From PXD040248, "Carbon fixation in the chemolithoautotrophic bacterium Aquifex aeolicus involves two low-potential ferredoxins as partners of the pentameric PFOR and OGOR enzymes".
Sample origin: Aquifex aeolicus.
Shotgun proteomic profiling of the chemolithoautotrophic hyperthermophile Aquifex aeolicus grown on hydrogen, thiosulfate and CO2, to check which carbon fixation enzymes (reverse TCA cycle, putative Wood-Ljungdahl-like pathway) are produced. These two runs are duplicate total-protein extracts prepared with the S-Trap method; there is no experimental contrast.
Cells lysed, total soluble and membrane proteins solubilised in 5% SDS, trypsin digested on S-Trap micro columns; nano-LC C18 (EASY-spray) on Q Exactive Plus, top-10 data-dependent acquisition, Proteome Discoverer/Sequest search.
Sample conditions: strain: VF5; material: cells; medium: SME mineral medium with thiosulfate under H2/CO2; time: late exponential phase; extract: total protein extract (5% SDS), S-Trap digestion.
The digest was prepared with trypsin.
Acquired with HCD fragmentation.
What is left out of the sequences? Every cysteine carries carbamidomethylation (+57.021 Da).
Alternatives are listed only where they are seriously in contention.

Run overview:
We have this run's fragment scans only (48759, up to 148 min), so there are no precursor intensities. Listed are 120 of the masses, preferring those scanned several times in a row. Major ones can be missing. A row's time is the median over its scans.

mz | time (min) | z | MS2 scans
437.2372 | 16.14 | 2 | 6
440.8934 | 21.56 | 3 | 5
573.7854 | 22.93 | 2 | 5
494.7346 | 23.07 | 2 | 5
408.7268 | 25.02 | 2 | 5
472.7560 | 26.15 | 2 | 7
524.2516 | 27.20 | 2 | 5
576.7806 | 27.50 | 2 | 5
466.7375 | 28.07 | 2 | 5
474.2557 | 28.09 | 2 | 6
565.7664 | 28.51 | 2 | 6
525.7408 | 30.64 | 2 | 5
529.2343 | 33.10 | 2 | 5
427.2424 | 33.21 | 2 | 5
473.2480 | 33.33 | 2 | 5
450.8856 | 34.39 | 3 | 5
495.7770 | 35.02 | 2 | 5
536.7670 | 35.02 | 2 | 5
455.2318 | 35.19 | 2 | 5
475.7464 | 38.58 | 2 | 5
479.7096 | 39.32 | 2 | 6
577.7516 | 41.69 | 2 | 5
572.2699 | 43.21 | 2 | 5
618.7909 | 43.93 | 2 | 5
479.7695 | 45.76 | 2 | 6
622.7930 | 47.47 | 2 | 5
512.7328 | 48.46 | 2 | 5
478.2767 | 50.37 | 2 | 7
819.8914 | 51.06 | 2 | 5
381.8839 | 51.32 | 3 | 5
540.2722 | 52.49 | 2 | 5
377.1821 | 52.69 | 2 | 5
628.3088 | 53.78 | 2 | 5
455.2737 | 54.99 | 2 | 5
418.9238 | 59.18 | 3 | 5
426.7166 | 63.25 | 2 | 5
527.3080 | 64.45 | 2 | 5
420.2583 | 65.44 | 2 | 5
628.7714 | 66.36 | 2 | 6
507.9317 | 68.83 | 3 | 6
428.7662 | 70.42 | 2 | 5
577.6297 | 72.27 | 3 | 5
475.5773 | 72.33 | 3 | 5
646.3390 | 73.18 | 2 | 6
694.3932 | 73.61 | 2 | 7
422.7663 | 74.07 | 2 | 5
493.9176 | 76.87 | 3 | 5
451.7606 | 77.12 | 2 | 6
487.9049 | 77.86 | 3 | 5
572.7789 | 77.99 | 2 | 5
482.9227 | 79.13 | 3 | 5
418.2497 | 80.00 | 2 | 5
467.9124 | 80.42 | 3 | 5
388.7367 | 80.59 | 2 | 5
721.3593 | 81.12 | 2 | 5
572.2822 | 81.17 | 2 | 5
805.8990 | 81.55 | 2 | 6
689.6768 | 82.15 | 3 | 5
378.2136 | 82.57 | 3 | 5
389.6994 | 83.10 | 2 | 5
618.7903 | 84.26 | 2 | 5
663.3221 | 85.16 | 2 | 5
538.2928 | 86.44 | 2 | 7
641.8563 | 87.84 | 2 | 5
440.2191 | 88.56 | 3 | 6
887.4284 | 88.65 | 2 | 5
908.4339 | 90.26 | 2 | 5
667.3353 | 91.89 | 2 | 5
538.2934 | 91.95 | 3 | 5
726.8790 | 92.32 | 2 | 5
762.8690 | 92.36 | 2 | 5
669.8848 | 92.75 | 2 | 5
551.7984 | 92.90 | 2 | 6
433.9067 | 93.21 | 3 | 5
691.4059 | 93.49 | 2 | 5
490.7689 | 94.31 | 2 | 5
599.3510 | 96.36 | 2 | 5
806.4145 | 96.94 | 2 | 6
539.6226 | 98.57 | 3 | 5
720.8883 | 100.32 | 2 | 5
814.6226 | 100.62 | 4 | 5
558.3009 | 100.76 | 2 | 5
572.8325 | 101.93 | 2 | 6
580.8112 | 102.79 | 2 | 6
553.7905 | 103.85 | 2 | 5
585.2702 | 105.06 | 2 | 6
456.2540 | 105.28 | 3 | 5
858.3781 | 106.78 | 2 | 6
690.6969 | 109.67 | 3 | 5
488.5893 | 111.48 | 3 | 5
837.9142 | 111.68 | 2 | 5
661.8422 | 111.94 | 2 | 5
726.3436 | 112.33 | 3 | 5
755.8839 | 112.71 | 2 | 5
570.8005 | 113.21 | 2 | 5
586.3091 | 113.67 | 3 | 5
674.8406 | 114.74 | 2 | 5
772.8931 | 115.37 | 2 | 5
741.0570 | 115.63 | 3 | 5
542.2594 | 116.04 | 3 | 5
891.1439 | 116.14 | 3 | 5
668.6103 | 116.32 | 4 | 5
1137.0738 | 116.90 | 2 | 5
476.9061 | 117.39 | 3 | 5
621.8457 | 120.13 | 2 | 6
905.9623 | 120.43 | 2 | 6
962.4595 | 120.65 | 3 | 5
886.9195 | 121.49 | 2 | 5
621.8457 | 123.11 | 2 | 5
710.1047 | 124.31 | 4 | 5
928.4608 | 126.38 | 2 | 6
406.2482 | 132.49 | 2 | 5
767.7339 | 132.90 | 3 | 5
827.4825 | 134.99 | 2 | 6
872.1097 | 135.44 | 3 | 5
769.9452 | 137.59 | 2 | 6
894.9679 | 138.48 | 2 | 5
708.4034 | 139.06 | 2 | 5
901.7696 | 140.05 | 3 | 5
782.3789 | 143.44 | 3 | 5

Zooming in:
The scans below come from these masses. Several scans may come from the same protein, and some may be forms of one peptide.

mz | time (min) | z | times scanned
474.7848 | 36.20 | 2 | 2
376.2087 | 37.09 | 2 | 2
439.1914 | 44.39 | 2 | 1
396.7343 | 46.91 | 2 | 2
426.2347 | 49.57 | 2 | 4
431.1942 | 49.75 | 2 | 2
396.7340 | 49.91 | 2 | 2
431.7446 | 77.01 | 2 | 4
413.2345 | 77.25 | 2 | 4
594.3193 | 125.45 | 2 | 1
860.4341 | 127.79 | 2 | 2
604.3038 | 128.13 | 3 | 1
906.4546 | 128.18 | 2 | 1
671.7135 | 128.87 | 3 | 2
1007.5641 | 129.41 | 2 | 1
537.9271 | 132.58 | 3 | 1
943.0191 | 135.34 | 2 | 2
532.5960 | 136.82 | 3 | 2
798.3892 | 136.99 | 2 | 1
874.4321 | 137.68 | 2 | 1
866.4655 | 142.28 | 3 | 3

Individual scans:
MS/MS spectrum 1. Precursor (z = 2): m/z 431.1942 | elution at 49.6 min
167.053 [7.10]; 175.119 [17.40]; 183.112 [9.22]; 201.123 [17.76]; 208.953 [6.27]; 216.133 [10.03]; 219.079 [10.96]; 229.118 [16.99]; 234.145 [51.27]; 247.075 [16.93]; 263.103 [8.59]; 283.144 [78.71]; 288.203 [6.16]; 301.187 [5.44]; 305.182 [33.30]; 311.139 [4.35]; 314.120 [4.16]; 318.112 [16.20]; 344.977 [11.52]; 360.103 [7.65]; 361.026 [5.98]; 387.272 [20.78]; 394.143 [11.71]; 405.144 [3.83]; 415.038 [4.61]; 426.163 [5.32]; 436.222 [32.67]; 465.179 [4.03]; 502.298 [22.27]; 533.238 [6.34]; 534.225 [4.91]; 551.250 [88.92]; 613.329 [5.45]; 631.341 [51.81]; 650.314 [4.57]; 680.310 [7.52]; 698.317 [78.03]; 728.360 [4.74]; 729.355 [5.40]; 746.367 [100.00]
Fragment assignments: y2-H2O at 216.133 | internal DM-CO at 219.079 | y2 at 234.145 | internal DM at 247.075 | internal FD at 263.103 | a2 at 283.144 | y3 at 305.182 | b2 at 311.139 | internal DMA at 318.112 | internal FDM at 394.143 | internal DMAS at 405.144 | b3 at 426.163 | y4 at 436.222 | internal FDMA at 465.179 | y5-H2O at 533.238 | y5-NH3 at 534.225 | y5 at 551.250 | y6-H2O at 680.310 | y6 at 698.317
Proposed sequence: YFDMASK, 0.99
Probably mixed in: IDEDVIR [z=2] - y1 at 175.119 | b2 at 229.118 | y2 at 288.203 | y3 at 387.272 | y4 at 502.298 | y5 at 631.341 | y6 at 746.367

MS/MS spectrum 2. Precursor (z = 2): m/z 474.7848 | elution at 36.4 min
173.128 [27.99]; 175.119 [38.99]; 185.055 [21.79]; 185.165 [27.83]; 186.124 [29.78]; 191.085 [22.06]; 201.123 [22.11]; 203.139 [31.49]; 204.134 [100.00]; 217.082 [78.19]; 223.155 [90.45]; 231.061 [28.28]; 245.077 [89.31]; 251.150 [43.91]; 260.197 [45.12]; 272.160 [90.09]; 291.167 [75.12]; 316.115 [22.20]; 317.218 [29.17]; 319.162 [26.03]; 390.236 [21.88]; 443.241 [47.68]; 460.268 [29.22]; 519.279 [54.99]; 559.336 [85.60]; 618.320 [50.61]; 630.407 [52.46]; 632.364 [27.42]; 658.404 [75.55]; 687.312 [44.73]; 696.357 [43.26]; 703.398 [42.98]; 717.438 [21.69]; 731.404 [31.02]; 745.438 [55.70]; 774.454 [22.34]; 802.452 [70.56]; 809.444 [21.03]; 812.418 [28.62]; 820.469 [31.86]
Fragment assignments: y2-H2O at 186.124 | y2 at 204.134 | y3 at 291.167 | y4 at 390.236 | b4-NH3 at 443.241 | b4 at 460.268 | b5 at 559.336 | a6 at 630.407 | b6 at 658.404 | a7 at 717.438 | b7 at 745.438 | y8-H2O at 774.454 | b8 at 802.452
Proposed sequence: RFGVVVSGK, 0.99

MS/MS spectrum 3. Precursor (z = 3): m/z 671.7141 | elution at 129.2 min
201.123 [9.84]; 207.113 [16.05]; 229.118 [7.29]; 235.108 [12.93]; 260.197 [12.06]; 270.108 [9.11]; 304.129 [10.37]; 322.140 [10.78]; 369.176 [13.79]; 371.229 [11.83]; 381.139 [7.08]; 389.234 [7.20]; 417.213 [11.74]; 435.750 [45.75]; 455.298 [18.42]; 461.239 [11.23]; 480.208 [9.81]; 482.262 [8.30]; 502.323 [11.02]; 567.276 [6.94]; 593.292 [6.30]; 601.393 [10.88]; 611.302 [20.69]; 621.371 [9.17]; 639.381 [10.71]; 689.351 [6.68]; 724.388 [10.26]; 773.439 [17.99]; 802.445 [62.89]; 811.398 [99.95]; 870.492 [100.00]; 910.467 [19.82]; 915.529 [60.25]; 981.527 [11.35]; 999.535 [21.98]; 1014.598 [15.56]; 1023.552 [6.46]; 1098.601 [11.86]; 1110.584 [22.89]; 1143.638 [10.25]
Fragment assignments: internal VE-CO at 201.123 | internal VE at 229.118 | y2 at 260.197 | internal PGD at 270.108 | internal PGDV at 369.176 | y3-H2O at 371.229 | y8²⁺ at 435.750 | b4 at 455.298 | internal IPSY at 461.239 | internal PGDVI at 482.262 | y4 at 502.323 | y5 at 601.393 | internal PGDVIE at 611.302 | b6-H2O at 621.371 | b6 at 639.381 | internal PSYLVE at 689.351 | y7 at 773.439 | b7 at 802.445 | y8 at 870.492 | b8 at 915.529 | y9-H2O at 981.527 | y9 at 999.535 | b9 at 1014.598 | y10 at 1098.601 | b10 at 1143.638
Proposed sequence: KVNIPSYLVEPGDVIEIK, 0.99

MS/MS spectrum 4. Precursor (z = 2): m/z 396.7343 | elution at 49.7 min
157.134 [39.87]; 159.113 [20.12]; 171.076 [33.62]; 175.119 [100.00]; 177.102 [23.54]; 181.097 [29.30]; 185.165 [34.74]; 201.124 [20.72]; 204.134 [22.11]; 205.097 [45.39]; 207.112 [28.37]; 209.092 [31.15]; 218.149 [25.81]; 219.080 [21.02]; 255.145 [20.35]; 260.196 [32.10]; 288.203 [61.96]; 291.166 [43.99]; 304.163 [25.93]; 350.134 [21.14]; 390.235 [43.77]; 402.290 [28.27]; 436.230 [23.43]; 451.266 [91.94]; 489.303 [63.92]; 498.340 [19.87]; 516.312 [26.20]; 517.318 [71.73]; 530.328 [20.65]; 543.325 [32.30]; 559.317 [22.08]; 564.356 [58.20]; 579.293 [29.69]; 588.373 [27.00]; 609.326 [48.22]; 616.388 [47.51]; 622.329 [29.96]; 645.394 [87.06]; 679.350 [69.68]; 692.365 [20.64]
Against scan 2, the neutral mass is about 156.10 Da lighter. The peaks in common include that scan's y2, y3 and y4. Moved by the same mass: scan 2's b4 to 304.163 (b3 here).
Fragment assignments: a2 at 177.102 | y2 at 204.134 | b2 at 205.097 | y3 at 291.166 | b3 at 304.163 | y4 at 390.235 | y5 at 489.303 | y6 at 588.373 | y7 at 645.394
Proposed sequence: FGVVVSGK, 0.99

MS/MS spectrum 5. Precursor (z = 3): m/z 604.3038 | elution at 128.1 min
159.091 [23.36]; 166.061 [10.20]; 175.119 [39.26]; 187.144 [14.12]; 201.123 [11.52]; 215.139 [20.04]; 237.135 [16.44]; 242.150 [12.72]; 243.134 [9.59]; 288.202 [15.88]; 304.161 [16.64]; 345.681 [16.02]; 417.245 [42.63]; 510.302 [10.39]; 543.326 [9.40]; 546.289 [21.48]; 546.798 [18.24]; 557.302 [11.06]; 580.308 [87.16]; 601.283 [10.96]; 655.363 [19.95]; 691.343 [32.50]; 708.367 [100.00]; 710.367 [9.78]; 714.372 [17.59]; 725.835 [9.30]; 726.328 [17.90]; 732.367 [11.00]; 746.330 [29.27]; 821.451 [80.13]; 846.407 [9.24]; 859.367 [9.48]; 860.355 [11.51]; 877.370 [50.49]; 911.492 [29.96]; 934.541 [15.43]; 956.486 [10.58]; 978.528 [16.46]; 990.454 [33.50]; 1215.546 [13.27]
Fragment assignments: y1 at 175.119 | internal LE-CO at 215.139 | internal LQ at 242.150 | internal LE at 243.134 | y2 at 304.161 | y5-H2O²⁺ at 345.681 | y3 at 417.245 | y4 at 580.308 | y5-NH3 at 691.343 | y5 at 708.367 | b7 at 746.330 | y6 at 821.451 | b8-H2O at 859.367 | b8 at 877.370 | y7 at 934.541 | b9 at 990.454
Proposed sequence: SKENTGEMLLQYLER, 0.99

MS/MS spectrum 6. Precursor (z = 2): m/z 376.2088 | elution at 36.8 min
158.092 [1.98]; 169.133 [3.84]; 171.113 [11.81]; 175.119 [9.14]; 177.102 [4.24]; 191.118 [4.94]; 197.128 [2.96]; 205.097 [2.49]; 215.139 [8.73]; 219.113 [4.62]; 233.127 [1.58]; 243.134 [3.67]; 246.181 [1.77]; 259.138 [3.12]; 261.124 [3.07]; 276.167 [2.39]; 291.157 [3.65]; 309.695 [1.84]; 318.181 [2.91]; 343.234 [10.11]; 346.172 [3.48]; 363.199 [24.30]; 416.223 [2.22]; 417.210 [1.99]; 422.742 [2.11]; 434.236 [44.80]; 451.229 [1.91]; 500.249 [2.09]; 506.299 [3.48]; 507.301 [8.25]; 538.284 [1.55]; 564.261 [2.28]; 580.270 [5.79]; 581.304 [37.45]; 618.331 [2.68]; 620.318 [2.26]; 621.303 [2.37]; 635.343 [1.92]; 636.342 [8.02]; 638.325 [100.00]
Fragment assignments: y1-NH3 at 158.092 | b2 at 171.113 | y1 at 175.119 | internal GF-CO at 177.102 | internal FA-CO at 191.118 | internal GF at 205.097 | internal FA at 219.113 | y2-NH3 at 259.138 | y2 at 276.167 | y5²⁺ at 291.157 | b3 at 318.181 | y3-NH3 at 346.172 | y3 at 363.199 | y4-H2O at 416.223 | y4-NH3 at 417.210 | y4 at 434.236 | y5 at 581.304 | y6-H2O at 620.318 | y6-NH3 at 621.303 | y6 at 638.325
Proposed sequence: LGFASTR, 0.99

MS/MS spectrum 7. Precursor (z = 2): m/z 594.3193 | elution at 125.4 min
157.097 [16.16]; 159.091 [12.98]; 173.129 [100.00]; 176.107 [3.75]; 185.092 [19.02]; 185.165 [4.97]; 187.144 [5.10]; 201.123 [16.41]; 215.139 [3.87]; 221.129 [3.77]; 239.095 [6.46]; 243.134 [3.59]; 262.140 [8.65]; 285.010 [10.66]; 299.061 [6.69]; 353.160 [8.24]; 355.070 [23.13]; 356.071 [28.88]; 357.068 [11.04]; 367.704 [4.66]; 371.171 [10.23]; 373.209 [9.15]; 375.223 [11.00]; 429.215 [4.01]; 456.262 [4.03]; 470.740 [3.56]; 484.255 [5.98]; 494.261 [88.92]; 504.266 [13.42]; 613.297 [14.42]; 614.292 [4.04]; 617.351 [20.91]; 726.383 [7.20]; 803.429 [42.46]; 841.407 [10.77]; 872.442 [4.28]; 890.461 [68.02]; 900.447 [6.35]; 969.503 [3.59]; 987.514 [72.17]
Fragment assignments: internal PS-CO at 157.097 | imm W at 159.091 | a2 at 173.129 | internal PS at 185.092 | b2 at 201.123 | internal LE-CO at 215.139 | internal LE at 243.134 | y2 at 262.140 | internal PSW-H2O at 353.160 | internal PSW at 371.171 | y3 at 375.223 | internal WLE at 429.215 | internal IPSW at 484.255 | y8²⁺ at 494.261 | y4 at 504.266 | internal PSWLE at 613.297 | y5 at 617.351 | internal PSWLEL at 726.383 | y6 at 803.429 | y7-H2O at 872.442 | y7 at 890.461 | y8-H2O at 969.503 | y8 at 987.514
Proposed sequence: SIPSWLELDK, 0.99

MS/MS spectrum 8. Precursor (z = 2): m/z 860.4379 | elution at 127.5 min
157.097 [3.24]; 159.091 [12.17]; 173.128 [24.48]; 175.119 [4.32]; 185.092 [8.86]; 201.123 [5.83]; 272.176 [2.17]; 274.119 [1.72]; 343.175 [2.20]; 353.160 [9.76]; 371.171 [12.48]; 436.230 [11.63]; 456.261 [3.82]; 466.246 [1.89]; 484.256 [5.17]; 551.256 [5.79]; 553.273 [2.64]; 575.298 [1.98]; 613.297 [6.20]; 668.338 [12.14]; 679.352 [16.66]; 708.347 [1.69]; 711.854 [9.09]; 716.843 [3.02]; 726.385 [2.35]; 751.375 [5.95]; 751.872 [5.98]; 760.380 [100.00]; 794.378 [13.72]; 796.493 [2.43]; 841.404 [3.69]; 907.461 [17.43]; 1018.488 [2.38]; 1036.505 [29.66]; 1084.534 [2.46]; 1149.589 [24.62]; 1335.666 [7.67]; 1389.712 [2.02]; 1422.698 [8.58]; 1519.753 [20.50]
Compared with scan 7, this peptide measures about 532.24 Da heavier. Shared peaks include that scan's b2. Shifted by that mass: scan 7's y2 to 794.378 (y6 here), y3 to 907.461 (y7 here), y4 to 1036.505 (y8 here), y5 to 1149.589 (y9 here), y6 to 1335.666 (y10 here).
Fragment assignments: internal PS-CO at 157.097 | imm W at 159.091 | a2 at 173.128 | y1 at 175.119 | internal PS at 185.092 | b2 at 201.123 | internal SW at 274.119 | internal PSW-H2O at 353.160 | internal PSW at 371.171 | y3 at 436.230 | internal IPSW at 484.256 | y4 at 551.256 | b5-H2O at 553.273 | y9²⁺ at 575.298 | internal PSWLE at 613.297 | y10²⁺ at 668.338 | y5 at 679.352 | y11²⁺ at 711.854 | internal PSWLEL at 726.385 | y12-H2O²⁺ at 751.375 | y12-NH3²⁺ at 751.872 | y12²⁺ at 760.380 | y6 at 794.378 | y7 at 907.461 | y8-H2O at 1018.488 | y8 at 1036.505 | y9 at 1149.589 | y10 at 1335.666 | y11 at 1422.698 | y12 at 1519.753
Proposed sequence: SIPSWLELDKDNFR, 0.99

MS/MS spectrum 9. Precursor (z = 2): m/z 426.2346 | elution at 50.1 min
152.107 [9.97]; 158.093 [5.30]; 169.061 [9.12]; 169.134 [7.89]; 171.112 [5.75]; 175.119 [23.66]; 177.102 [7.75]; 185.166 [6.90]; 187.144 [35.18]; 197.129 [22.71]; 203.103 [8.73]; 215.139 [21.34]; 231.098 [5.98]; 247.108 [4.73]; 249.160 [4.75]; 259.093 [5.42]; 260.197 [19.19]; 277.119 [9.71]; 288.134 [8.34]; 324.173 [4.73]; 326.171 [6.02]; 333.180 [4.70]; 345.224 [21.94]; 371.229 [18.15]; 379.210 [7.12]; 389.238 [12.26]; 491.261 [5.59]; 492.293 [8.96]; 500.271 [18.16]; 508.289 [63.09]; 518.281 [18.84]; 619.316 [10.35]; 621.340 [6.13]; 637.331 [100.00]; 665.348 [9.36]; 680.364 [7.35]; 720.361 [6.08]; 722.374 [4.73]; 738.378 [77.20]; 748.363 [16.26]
Fragment assignments: y1-NH3 at 158.093 | internal GL at 171.112 | y1 at 175.119 | a2 at 187.144 | b2-H2O at 197.129 | internal TE-CO at 203.103 | b2 at 215.139 | internal TE at 231.098 | b3-H2O at 326.171 | y3 at 345.224 | y4-NH3 at 491.261 | y4 at 508.289 | y5-H2O at 619.316 | y5 at 637.331 | y6-H2O at 720.361 | y6 at 738.378
Proposed sequence: LTEYGLR, 0.99

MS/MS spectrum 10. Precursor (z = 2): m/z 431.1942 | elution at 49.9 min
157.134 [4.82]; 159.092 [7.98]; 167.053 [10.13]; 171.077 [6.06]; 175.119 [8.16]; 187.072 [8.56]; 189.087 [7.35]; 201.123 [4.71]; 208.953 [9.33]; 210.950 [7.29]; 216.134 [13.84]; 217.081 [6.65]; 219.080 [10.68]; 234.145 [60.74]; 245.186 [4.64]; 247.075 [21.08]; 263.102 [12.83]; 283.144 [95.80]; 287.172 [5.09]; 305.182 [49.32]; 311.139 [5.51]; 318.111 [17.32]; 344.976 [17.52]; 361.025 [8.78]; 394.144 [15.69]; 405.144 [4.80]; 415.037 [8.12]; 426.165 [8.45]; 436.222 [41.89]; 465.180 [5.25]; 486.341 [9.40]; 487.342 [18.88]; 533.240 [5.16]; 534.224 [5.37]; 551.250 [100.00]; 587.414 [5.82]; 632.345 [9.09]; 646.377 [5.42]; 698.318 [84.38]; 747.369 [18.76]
The same precursor as scan 1 and at about the same time. Recurring here: scan 1's b2, b3, y2, y3, y4, y5 and y6.
Fragment assignments: y2-H2O at 216.134 | internal DM-CO at 219.080 | y2 at 234.145 | internal DM at 247.075 | internal FD at 263.102 | a2 at 283.144 | y3-H2O at 287.172 | y3 at 305.182 | b2 at 311.139 | internal DMA at 318.111 | internal FDM at 394.144 | internal DMAS at 405.144 | b3 at 426.165 | y4 at 436.222 | internal FDMA at 465.180 | y5-H2O at 533.240 | y5-NH3 at 534.224 | y5 at 551.250 | y6 at 698.318
Proposed sequence: YFDMASK, 0.99

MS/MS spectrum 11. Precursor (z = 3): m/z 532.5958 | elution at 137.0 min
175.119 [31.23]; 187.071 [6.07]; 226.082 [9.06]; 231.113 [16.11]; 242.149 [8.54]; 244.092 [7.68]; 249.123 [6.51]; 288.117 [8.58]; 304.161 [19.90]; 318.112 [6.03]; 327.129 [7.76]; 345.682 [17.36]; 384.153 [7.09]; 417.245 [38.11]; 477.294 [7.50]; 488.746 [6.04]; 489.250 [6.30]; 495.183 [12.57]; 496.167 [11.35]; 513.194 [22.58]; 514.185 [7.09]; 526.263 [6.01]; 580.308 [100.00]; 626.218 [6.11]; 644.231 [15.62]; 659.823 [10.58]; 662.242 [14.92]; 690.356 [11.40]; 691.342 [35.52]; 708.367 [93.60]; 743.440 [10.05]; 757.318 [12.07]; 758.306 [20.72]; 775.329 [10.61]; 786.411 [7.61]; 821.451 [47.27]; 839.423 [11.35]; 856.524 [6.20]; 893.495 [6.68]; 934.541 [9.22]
Relative to scan 5, this peptide measures about 215.12 Da lighter. The peaks in common include that scan's y1, y2, y3, y4, y5, y6 and y7. Moved by the same mass: that scan's b8 to 662.242 (b6 here), b9 to 775.329 (b7 here).
Fragment assignments: y1 at 175.119 | internal GE at 187.071 | b2-H2O at 226.082 | internal LQ at 242.149 | b2 at 244.092 | internal TGE at 288.117 | y2 at 304.161 | internal GEM at 318.112 | b3-H2O at 327.129 | y5-H2O²⁺ at 345.682 | b4-H2O at 384.153 | y3 at 417.245 | b5-H2O at 513.194 | y4 at 580.308 | b6-H2O at 644.231 | b6 at 662.242 | y5-H2O at 690.356 | y5-NH3 at 691.342 | y5 at 708.367 | b7-H2O at 757.318 | b7-NH3 at 758.306 | b7 at 775.329 | y6 at 821.451 | y7 at 934.541
Proposed sequence: ENTGEMLLQYLER, 0.99

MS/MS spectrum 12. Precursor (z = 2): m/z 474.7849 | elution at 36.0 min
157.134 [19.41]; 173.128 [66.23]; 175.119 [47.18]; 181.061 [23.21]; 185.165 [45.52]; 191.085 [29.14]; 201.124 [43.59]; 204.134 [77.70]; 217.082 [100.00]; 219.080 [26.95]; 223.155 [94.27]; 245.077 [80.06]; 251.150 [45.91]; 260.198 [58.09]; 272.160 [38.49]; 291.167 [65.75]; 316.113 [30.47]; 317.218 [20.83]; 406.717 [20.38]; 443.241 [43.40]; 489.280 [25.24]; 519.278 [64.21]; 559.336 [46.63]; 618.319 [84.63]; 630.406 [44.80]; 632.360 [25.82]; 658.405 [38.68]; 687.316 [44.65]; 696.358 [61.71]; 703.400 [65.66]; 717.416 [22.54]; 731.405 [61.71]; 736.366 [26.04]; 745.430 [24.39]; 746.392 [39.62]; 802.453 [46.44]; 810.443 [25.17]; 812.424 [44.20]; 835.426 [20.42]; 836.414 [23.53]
Same precursor as scan 2 and at about the same time. The peaks in common include that scan's b5, b6, b7, b8, y2 and y3.
Fragment assignments: y2 at 204.134 | y3 at 291.167 | b4-NH3 at 443.241 | b5 at 559.336 | a6 at 630.406 | b6 at 658.405 | b7 at 745.430 | b8 at 802.453
Proposed sequence: RFGVVVSGK, 0.99

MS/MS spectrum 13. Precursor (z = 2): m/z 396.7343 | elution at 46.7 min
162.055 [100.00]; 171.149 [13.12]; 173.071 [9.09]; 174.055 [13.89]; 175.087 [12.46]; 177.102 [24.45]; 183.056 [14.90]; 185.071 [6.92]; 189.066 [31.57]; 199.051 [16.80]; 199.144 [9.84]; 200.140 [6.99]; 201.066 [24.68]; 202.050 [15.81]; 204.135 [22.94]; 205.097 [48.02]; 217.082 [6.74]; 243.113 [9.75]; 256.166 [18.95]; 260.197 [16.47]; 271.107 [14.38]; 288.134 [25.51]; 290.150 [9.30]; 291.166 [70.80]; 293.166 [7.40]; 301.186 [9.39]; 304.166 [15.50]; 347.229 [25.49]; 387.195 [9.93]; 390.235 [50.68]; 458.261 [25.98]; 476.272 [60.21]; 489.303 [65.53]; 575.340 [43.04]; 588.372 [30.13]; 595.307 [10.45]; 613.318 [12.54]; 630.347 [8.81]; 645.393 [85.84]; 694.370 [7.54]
The same precursor as scan 4, but 3 min earlier. Shared peaks include that scan's b2, b3, y2, y3, y4, y5, y6 and y7.
Fragment assignments: internal VV-CO at 171.149 | a2 at 177.102 | internal VV at 199.144 | y2 at 204.135 | b2 at 205.097 | internal GVV at 256.166 | y3 at 291.166 | b3 at 304.166 | y4 at 390.235 | y5 at 489.303 | y6 at 588.372 | y7 at 645.393
Proposed sequence: FGVVVSGK, 0.99

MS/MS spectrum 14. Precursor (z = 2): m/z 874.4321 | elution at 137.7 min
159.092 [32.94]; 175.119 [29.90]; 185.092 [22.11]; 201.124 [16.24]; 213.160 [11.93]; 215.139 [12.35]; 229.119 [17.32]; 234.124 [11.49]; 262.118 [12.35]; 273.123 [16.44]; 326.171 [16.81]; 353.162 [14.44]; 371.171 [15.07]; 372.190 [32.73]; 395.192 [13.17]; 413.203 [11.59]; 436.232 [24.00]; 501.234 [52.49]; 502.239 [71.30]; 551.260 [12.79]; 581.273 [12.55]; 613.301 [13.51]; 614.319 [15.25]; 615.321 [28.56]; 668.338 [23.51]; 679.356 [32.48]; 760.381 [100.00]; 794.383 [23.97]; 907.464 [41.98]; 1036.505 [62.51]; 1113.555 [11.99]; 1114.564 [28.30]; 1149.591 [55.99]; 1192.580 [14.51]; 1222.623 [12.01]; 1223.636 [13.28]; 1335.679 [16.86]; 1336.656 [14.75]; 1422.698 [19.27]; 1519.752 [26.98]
Relative to scan 8, this peptide measures about 27.99 Da heavier. Recurring here: scan 8's y7, y8, y9, y10, y10²⁺, y11, y12 and y12²⁺.
Fragment assignments: imm W at 159.092 | y1 at 175.119 | internal PS at 185.092 | a2 at 201.124 | b2 at 229.119 | internal NF-CO at 234.124 | internal NF at 262.118 | b3 at 326.171 | internal PSW-H2O at 353.162 | internal PSW at 371.171 | b4-H2O at 395.192 | b4 at 413.203 | y3 at 436.232 | y4 at 551.260 | b5-H2O at 581.273 | internal PSWLE at 613.301 | y10²⁺ at 668.338 | y5 at 679.356 | y12²⁺ at 760.381 | y6 at 794.383 | y7 at 907.464 | y8 at 1036.505 | y9 at 1149.591 | y10 at 1335.679 | y11 at 1422.698 | y12 at 1519.752
Proposed sequence: [+27.9949]-SIPSWLELDKDNFR, 0.85

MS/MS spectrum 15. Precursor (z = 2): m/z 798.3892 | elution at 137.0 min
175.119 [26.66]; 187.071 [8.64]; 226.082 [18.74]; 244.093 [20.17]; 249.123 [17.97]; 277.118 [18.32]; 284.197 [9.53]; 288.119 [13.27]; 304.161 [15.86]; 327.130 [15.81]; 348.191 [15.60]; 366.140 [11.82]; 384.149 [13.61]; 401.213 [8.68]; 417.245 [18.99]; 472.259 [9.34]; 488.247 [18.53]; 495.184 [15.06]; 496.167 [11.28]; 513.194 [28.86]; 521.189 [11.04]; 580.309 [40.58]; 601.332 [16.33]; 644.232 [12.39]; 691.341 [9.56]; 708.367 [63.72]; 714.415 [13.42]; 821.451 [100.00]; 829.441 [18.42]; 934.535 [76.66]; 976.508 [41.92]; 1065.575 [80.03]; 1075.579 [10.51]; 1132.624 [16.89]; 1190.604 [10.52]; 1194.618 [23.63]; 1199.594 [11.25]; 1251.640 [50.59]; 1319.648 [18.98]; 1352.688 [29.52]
The same neutral mass as scan 11, at another charge and at about the same time. The peaks in common include that scan's b2, y1, y2, y3, y4, y5, y6 and y7.
Fragment assignments: y1 at 175.119 | internal GE at 187.071 | b2-H2O at 226.082 | b2 at 244.093 | internal TGE at 288.119 | y2 at 304.161 | b3-H2O at 327.130 | b4-H2O at 384.149 | y3 at 417.245 | b5-H2O at 513.194 | y4 at 580.309 | b6-H2O at 644.232 | y5-NH3 at 691.341 | y5 at 708.367 | y6 at 821.451 | y7 at 934.535 | y8 at 1065.575 | y9 at 1194.618 | y10 at 1251.640 | y11 at 1352.688
Proposed sequence: ENTGEMLLQYLER, 0.99

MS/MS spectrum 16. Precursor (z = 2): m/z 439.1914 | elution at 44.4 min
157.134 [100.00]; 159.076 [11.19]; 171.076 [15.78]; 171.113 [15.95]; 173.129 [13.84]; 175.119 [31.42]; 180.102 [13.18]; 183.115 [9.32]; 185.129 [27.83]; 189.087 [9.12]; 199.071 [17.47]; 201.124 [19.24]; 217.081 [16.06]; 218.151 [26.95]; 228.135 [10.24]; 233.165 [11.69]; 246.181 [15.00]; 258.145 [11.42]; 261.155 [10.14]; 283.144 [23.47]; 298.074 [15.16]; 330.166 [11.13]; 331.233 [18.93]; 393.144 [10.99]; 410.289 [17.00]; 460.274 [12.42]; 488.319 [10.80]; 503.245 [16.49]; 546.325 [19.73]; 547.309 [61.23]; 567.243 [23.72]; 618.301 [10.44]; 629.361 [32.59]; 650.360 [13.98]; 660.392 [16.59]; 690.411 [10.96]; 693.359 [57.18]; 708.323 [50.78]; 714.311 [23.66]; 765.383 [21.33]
Fragment assignments: a2 at 283.144 | y5-CH4SO at 503.245 | y5 at 567.243 | y6 at 714.311
Proposed sequence: YFDM[+15.9949]ASK, 0.90
Probably mixed in: ESLSEIAK [z=2] - b2 at 217.081 | y2 at 218.151 | b3 at 330.166 | y3 at 331.233 | y4 at 460.274 | y5 at 547.309 | y6 at 660.392

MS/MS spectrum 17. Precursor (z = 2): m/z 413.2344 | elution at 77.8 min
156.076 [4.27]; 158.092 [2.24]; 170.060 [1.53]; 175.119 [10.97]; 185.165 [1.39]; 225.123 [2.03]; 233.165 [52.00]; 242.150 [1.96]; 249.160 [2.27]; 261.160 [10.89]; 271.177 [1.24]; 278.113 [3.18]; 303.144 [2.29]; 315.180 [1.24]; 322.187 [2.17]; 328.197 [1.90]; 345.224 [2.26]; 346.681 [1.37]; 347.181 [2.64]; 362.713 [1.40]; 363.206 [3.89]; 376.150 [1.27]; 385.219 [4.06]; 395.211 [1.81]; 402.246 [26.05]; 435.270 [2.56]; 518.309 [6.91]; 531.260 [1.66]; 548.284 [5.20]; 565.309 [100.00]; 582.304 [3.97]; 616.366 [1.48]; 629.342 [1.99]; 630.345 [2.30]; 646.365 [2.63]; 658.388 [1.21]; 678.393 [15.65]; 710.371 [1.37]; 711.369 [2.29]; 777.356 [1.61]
Fragment assignments: y1-NH3 at 158.092 | y1 at 175.119 | a2 at 233.165 | b2 at 261.160 | y2-NH3 at 271.177 | internal YGG at 278.113 | y3-NH3 at 328.197 | y3 at 345.224 | y4-NH3 at 385.219 | y4 at 402.246 | y5-NH3 at 548.284 | y5 at 565.309 | y6 at 678.393
Proposed sequence: FLYGGLR, 0.99

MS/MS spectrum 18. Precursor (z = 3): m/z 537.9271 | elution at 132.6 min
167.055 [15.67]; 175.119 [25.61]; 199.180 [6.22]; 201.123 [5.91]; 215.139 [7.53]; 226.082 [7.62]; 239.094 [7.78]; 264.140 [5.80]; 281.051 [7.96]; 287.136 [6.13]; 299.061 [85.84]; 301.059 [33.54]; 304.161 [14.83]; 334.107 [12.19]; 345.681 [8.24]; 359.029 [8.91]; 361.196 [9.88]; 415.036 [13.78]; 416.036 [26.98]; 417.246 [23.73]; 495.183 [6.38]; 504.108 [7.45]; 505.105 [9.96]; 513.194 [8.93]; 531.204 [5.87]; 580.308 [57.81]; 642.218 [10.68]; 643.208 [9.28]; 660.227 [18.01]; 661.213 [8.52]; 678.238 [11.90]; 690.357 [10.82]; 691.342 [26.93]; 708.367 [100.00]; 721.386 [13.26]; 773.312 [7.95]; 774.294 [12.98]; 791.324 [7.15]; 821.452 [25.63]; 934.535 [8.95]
Compared with scan 11, the neutral mass is about 15.99 Da heavier. The peaks in common include scan 11's y1, y2, y3, y4, y5, y6 and y7. Shifted by that mass: scan 11's b6 to 678.238, b7 to 791.324.
Fragment assignments: y1 at 175.119 | b2-H2O at 226.082 | y2-NH3 at 287.136 | y2 at 304.161 | internal GEM[+15.9949] at 334.107 | y5-H2O²⁺ at 345.681 | y3 at 417.246 | b5-H2O at 513.194 | b5 at 531.204 | y4 at 580.308 | b6-H2O at 660.227 | b6-NH3 at 661.213 | b6 at 678.238 | y5-H2O at 690.357 | y5-NH3 at 691.342 | y5 at 708.367 | b7-H2O at 773.312 | b7-NH3 at 774.294 | b7 at 791.324 | y6 at 821.452 | y7 at 934.535
Proposed sequence: ENTGEM[+15.9949]LLQYLER, 0.99

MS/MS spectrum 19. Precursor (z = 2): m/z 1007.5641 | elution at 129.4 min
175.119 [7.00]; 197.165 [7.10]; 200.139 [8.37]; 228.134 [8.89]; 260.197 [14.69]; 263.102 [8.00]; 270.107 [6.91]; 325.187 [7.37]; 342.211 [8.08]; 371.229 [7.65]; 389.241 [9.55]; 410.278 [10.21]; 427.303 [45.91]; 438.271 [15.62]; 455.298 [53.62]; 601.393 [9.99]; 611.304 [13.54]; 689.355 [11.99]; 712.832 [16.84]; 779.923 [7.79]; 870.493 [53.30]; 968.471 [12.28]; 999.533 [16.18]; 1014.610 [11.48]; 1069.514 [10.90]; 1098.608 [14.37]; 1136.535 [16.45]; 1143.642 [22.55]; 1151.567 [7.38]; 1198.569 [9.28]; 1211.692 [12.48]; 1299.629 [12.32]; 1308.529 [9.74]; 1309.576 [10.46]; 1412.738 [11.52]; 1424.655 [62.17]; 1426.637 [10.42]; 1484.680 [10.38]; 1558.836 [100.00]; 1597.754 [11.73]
Fragment assignments: internal NI-CO at 200.139 | internal NI at 228.134 | y2 at 260.197 | internal PGD at 270.107 | b3-NH3 at 325.187 | b3 at 342.211 | y3-H2O at 371.229 | y3 at 389.241 | a4 at 427.303 | b4-NH3 at 438.271 | b4 at 455.298 | y5 at 601.393 | internal PGDVIE at 611.304 | internal PSYLVE at 689.355 | y14²⁺ at 779.923 | y8 at 870.493 | y9 at 999.533 | b9 at 1014.610 | y10 at 1098.608 | b10 at 1143.642 | y11 at 1211.692 | b13 at 1412.738 | y14 at 1558.836
Proposed sequence: KVNIPSYLVEPGDVIEIK at M+1, 0.99

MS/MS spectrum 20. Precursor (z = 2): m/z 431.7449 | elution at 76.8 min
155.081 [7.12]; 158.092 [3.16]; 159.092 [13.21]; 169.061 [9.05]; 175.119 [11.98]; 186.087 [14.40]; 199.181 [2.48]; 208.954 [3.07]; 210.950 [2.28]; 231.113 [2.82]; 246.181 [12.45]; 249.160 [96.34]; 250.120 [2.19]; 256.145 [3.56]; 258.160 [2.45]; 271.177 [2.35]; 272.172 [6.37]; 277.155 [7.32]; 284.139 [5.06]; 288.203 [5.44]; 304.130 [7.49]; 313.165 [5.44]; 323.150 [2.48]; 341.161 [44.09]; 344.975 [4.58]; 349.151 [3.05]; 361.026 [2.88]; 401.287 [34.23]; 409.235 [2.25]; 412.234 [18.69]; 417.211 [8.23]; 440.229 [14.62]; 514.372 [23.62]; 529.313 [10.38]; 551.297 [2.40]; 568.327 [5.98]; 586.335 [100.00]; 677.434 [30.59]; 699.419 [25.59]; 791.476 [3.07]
Fragment assignments: internal GP at 155.081 | imm W at 159.092 | y2 at 246.181 | a2 at 249.160 | internal PW-CO at 256.145 | b2 at 277.155 | internal PW at 284.139 | internal GPW at 341.161 | internal GPWV at 440.229 | y4 at 529.313 | y5 at 586.335 | y6 at 699.419
Proposed sequence: YIGPWVK, 0.99

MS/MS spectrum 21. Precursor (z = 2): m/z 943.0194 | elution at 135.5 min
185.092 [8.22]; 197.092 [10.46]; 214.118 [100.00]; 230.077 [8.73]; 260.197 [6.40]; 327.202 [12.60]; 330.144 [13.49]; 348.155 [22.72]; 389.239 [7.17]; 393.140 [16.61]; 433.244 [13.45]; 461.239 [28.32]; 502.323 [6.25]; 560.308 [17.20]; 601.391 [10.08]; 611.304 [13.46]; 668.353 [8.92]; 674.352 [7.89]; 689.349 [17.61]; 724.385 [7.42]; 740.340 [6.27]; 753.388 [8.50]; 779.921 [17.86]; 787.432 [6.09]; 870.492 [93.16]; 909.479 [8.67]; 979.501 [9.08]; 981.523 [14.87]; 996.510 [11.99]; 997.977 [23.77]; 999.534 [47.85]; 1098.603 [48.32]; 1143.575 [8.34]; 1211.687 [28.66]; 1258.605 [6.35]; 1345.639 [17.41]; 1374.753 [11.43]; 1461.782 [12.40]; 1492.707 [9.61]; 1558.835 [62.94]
Relative to scan 3, the neutral mass is about 128.10 Da lighter. Shared peaks include scan 3's y2, y4, y5, y8, y9 and y10. Shifted by that mass: that scan's b4 to 327.202 (b3 here), b7 to 674.352 (b6 here), b8 to 787.432 (b7 here).
Fragment assignments: internal PS at 185.092 | b2-NH3 at 197.092 | b2 at 214.118 | y2 at 260.197 | b3 at 327.202 | internal PSY-H2O at 330.144 | internal PSY at 348.155 | y3 at 389.239 | internal IPSY at 461.239 | y4 at 502.323 | internal PSYLV at 560.308 | y5 at 601.391 | internal PGDVIE at 611.304 | b6 at 674.352 | internal PSYLVE at 689.349 | y14²⁺ at 779.921 | b7 at 787.432 | y8 at 870.492 | y9-H2O at 981.523 | y9 at 999.534 | y10 at 1098.603 | y11 at 1211.687 | y12 at 1374.753 | y13 at 1461.782 | y14 at 1558.835
Proposed sequence: VNIPSYLVEPGDVIEIK, 0.99

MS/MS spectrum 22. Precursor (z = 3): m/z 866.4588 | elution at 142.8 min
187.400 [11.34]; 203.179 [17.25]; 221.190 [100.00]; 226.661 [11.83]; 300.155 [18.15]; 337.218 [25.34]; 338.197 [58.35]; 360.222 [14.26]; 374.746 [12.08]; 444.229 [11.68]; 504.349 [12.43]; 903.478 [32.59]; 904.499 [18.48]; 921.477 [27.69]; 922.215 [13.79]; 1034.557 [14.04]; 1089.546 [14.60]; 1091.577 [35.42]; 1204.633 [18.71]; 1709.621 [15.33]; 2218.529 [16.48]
Fragment assignments: no assignments
Proposed sequence: unknown

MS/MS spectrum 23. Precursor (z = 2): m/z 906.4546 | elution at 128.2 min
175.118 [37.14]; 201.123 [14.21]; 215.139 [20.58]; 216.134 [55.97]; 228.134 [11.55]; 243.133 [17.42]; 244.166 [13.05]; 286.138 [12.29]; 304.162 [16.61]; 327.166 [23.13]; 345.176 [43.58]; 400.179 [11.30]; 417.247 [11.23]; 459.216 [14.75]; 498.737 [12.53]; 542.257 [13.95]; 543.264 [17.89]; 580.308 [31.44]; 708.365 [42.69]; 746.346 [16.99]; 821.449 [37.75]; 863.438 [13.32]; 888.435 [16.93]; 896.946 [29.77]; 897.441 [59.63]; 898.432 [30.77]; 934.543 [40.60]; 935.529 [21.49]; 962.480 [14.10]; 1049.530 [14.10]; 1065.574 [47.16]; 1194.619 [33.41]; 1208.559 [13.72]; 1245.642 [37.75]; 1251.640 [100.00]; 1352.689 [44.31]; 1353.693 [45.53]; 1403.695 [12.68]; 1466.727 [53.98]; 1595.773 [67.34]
Fragment assignments: y1 at 175.118 | internal LE-CO at 215.139 | b2 at 216.134 | internal LE at 243.133 | y2 at 304.162 | b3-H2O at 327.166 | b3 at 345.176 | y3 at 417.247 | b4 at 459.216 | b5-H2O at 542.257 | b10-H2O²⁺ at 543.264 | y4 at 580.308 | y5 at 708.365 | y6 at 821.449 | precursor-H2O²⁺ at 896.946 | precursor-NH3²⁺ at 897.441 | y7 at 934.543 | y8 at 1065.574 | y9 at 1194.619 | y10 at 1251.640 | y11 at 1352.689 | y11 13C at 1353.693 | y12 at 1466.727 | y13 at 1595.773
Proposed sequence: SKENTGEMLLQYLER at M+1, 0.99

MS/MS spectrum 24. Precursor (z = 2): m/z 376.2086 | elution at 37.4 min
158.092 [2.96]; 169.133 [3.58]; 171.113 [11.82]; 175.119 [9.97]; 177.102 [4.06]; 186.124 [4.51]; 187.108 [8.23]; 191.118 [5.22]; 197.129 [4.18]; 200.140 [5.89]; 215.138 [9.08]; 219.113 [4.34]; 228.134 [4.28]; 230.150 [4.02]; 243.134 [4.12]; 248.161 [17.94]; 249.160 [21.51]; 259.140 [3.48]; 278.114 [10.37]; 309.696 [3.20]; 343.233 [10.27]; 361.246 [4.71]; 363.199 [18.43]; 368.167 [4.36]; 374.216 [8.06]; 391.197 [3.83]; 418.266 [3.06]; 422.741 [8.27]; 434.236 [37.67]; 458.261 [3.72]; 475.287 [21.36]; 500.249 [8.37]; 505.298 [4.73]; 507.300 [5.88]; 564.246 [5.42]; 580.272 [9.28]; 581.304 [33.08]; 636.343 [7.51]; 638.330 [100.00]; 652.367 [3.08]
The same precursor as scan 6. The peaks in common include scan 6's b2, y1, y3, y4, y5 and y6.
Fragment assignments: y1-NH3 at 158.092 | b2 at 171.113 | y1 at 175.119 | internal FA-CO at 191.118 | internal FA at 219.113 | y2-NH3 at 259.140 | y3 at 363.199 | y4 at 434.236 | y5 at 581.304 | y6 at 638.330
Proposed sequence: LGFASTR, 0.99
Probably mixed in: VFSGTLK [z=2] - y3 at 361.246 | b4 at 391.197 | y4 at 418.266 | y5 at 505.298 | y6 at 652.367

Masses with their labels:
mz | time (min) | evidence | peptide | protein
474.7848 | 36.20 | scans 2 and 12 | RFGVVVSGK | rpsD
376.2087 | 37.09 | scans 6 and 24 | LGFASTR | rpsD
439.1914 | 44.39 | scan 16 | YFDM[+15.9949]ASK | rpsD
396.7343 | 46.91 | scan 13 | FGVVVSGK | rpsD
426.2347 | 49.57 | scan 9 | LTEYGLR | rpsD
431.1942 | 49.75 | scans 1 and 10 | YFDMASK | rpsD
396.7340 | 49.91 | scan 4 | FGVVVSGK | rpsD
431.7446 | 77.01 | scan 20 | YIGPWVK | rpsD
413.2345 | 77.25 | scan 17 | FLYGGLR | rpsD
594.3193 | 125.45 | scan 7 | SIPSWLELDK | rpsD
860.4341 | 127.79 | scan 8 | SIPSWLELDKDNFR | rpsD
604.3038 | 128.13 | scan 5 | SKENTGEMLLQYLER | rpsD
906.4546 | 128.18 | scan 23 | SKENTGEMLLQYLER at M+1 | rpsD
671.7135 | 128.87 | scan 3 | KVNIPSYLVEPGDVIEIK | rpsD
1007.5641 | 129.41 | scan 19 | KVNIPSYLVEPGDVIEIK at M+1 | rpsD
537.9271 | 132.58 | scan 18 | ENTGEM[+15.9949]LLQYLER | rpsD
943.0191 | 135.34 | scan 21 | VNIPSYLVEPGDVIEIK | rpsD
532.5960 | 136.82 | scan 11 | ENTGEMLLQYLER | rpsD
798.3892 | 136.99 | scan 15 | ENTGEMLLQYLER | rpsD
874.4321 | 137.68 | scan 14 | [+27.9949]-SIPSWLELDKDNFR | rpsD
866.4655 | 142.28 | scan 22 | no label | -

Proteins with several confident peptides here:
- Scans 1, 2, 3, 4, 5, 6, 7, 8, 9, 10, 11, 12, 13, 14, 15, 16, 17, 18, 19, 20, 21, 23 and 24: 13 peptides of Small ribosomal subunit protein uS4 (rpsD, O66484). These scans cover residues 4-10, 14-22, 49-55, 64-70, 77-98, 107-113, 131-148 and 168-181 of its 211 residues.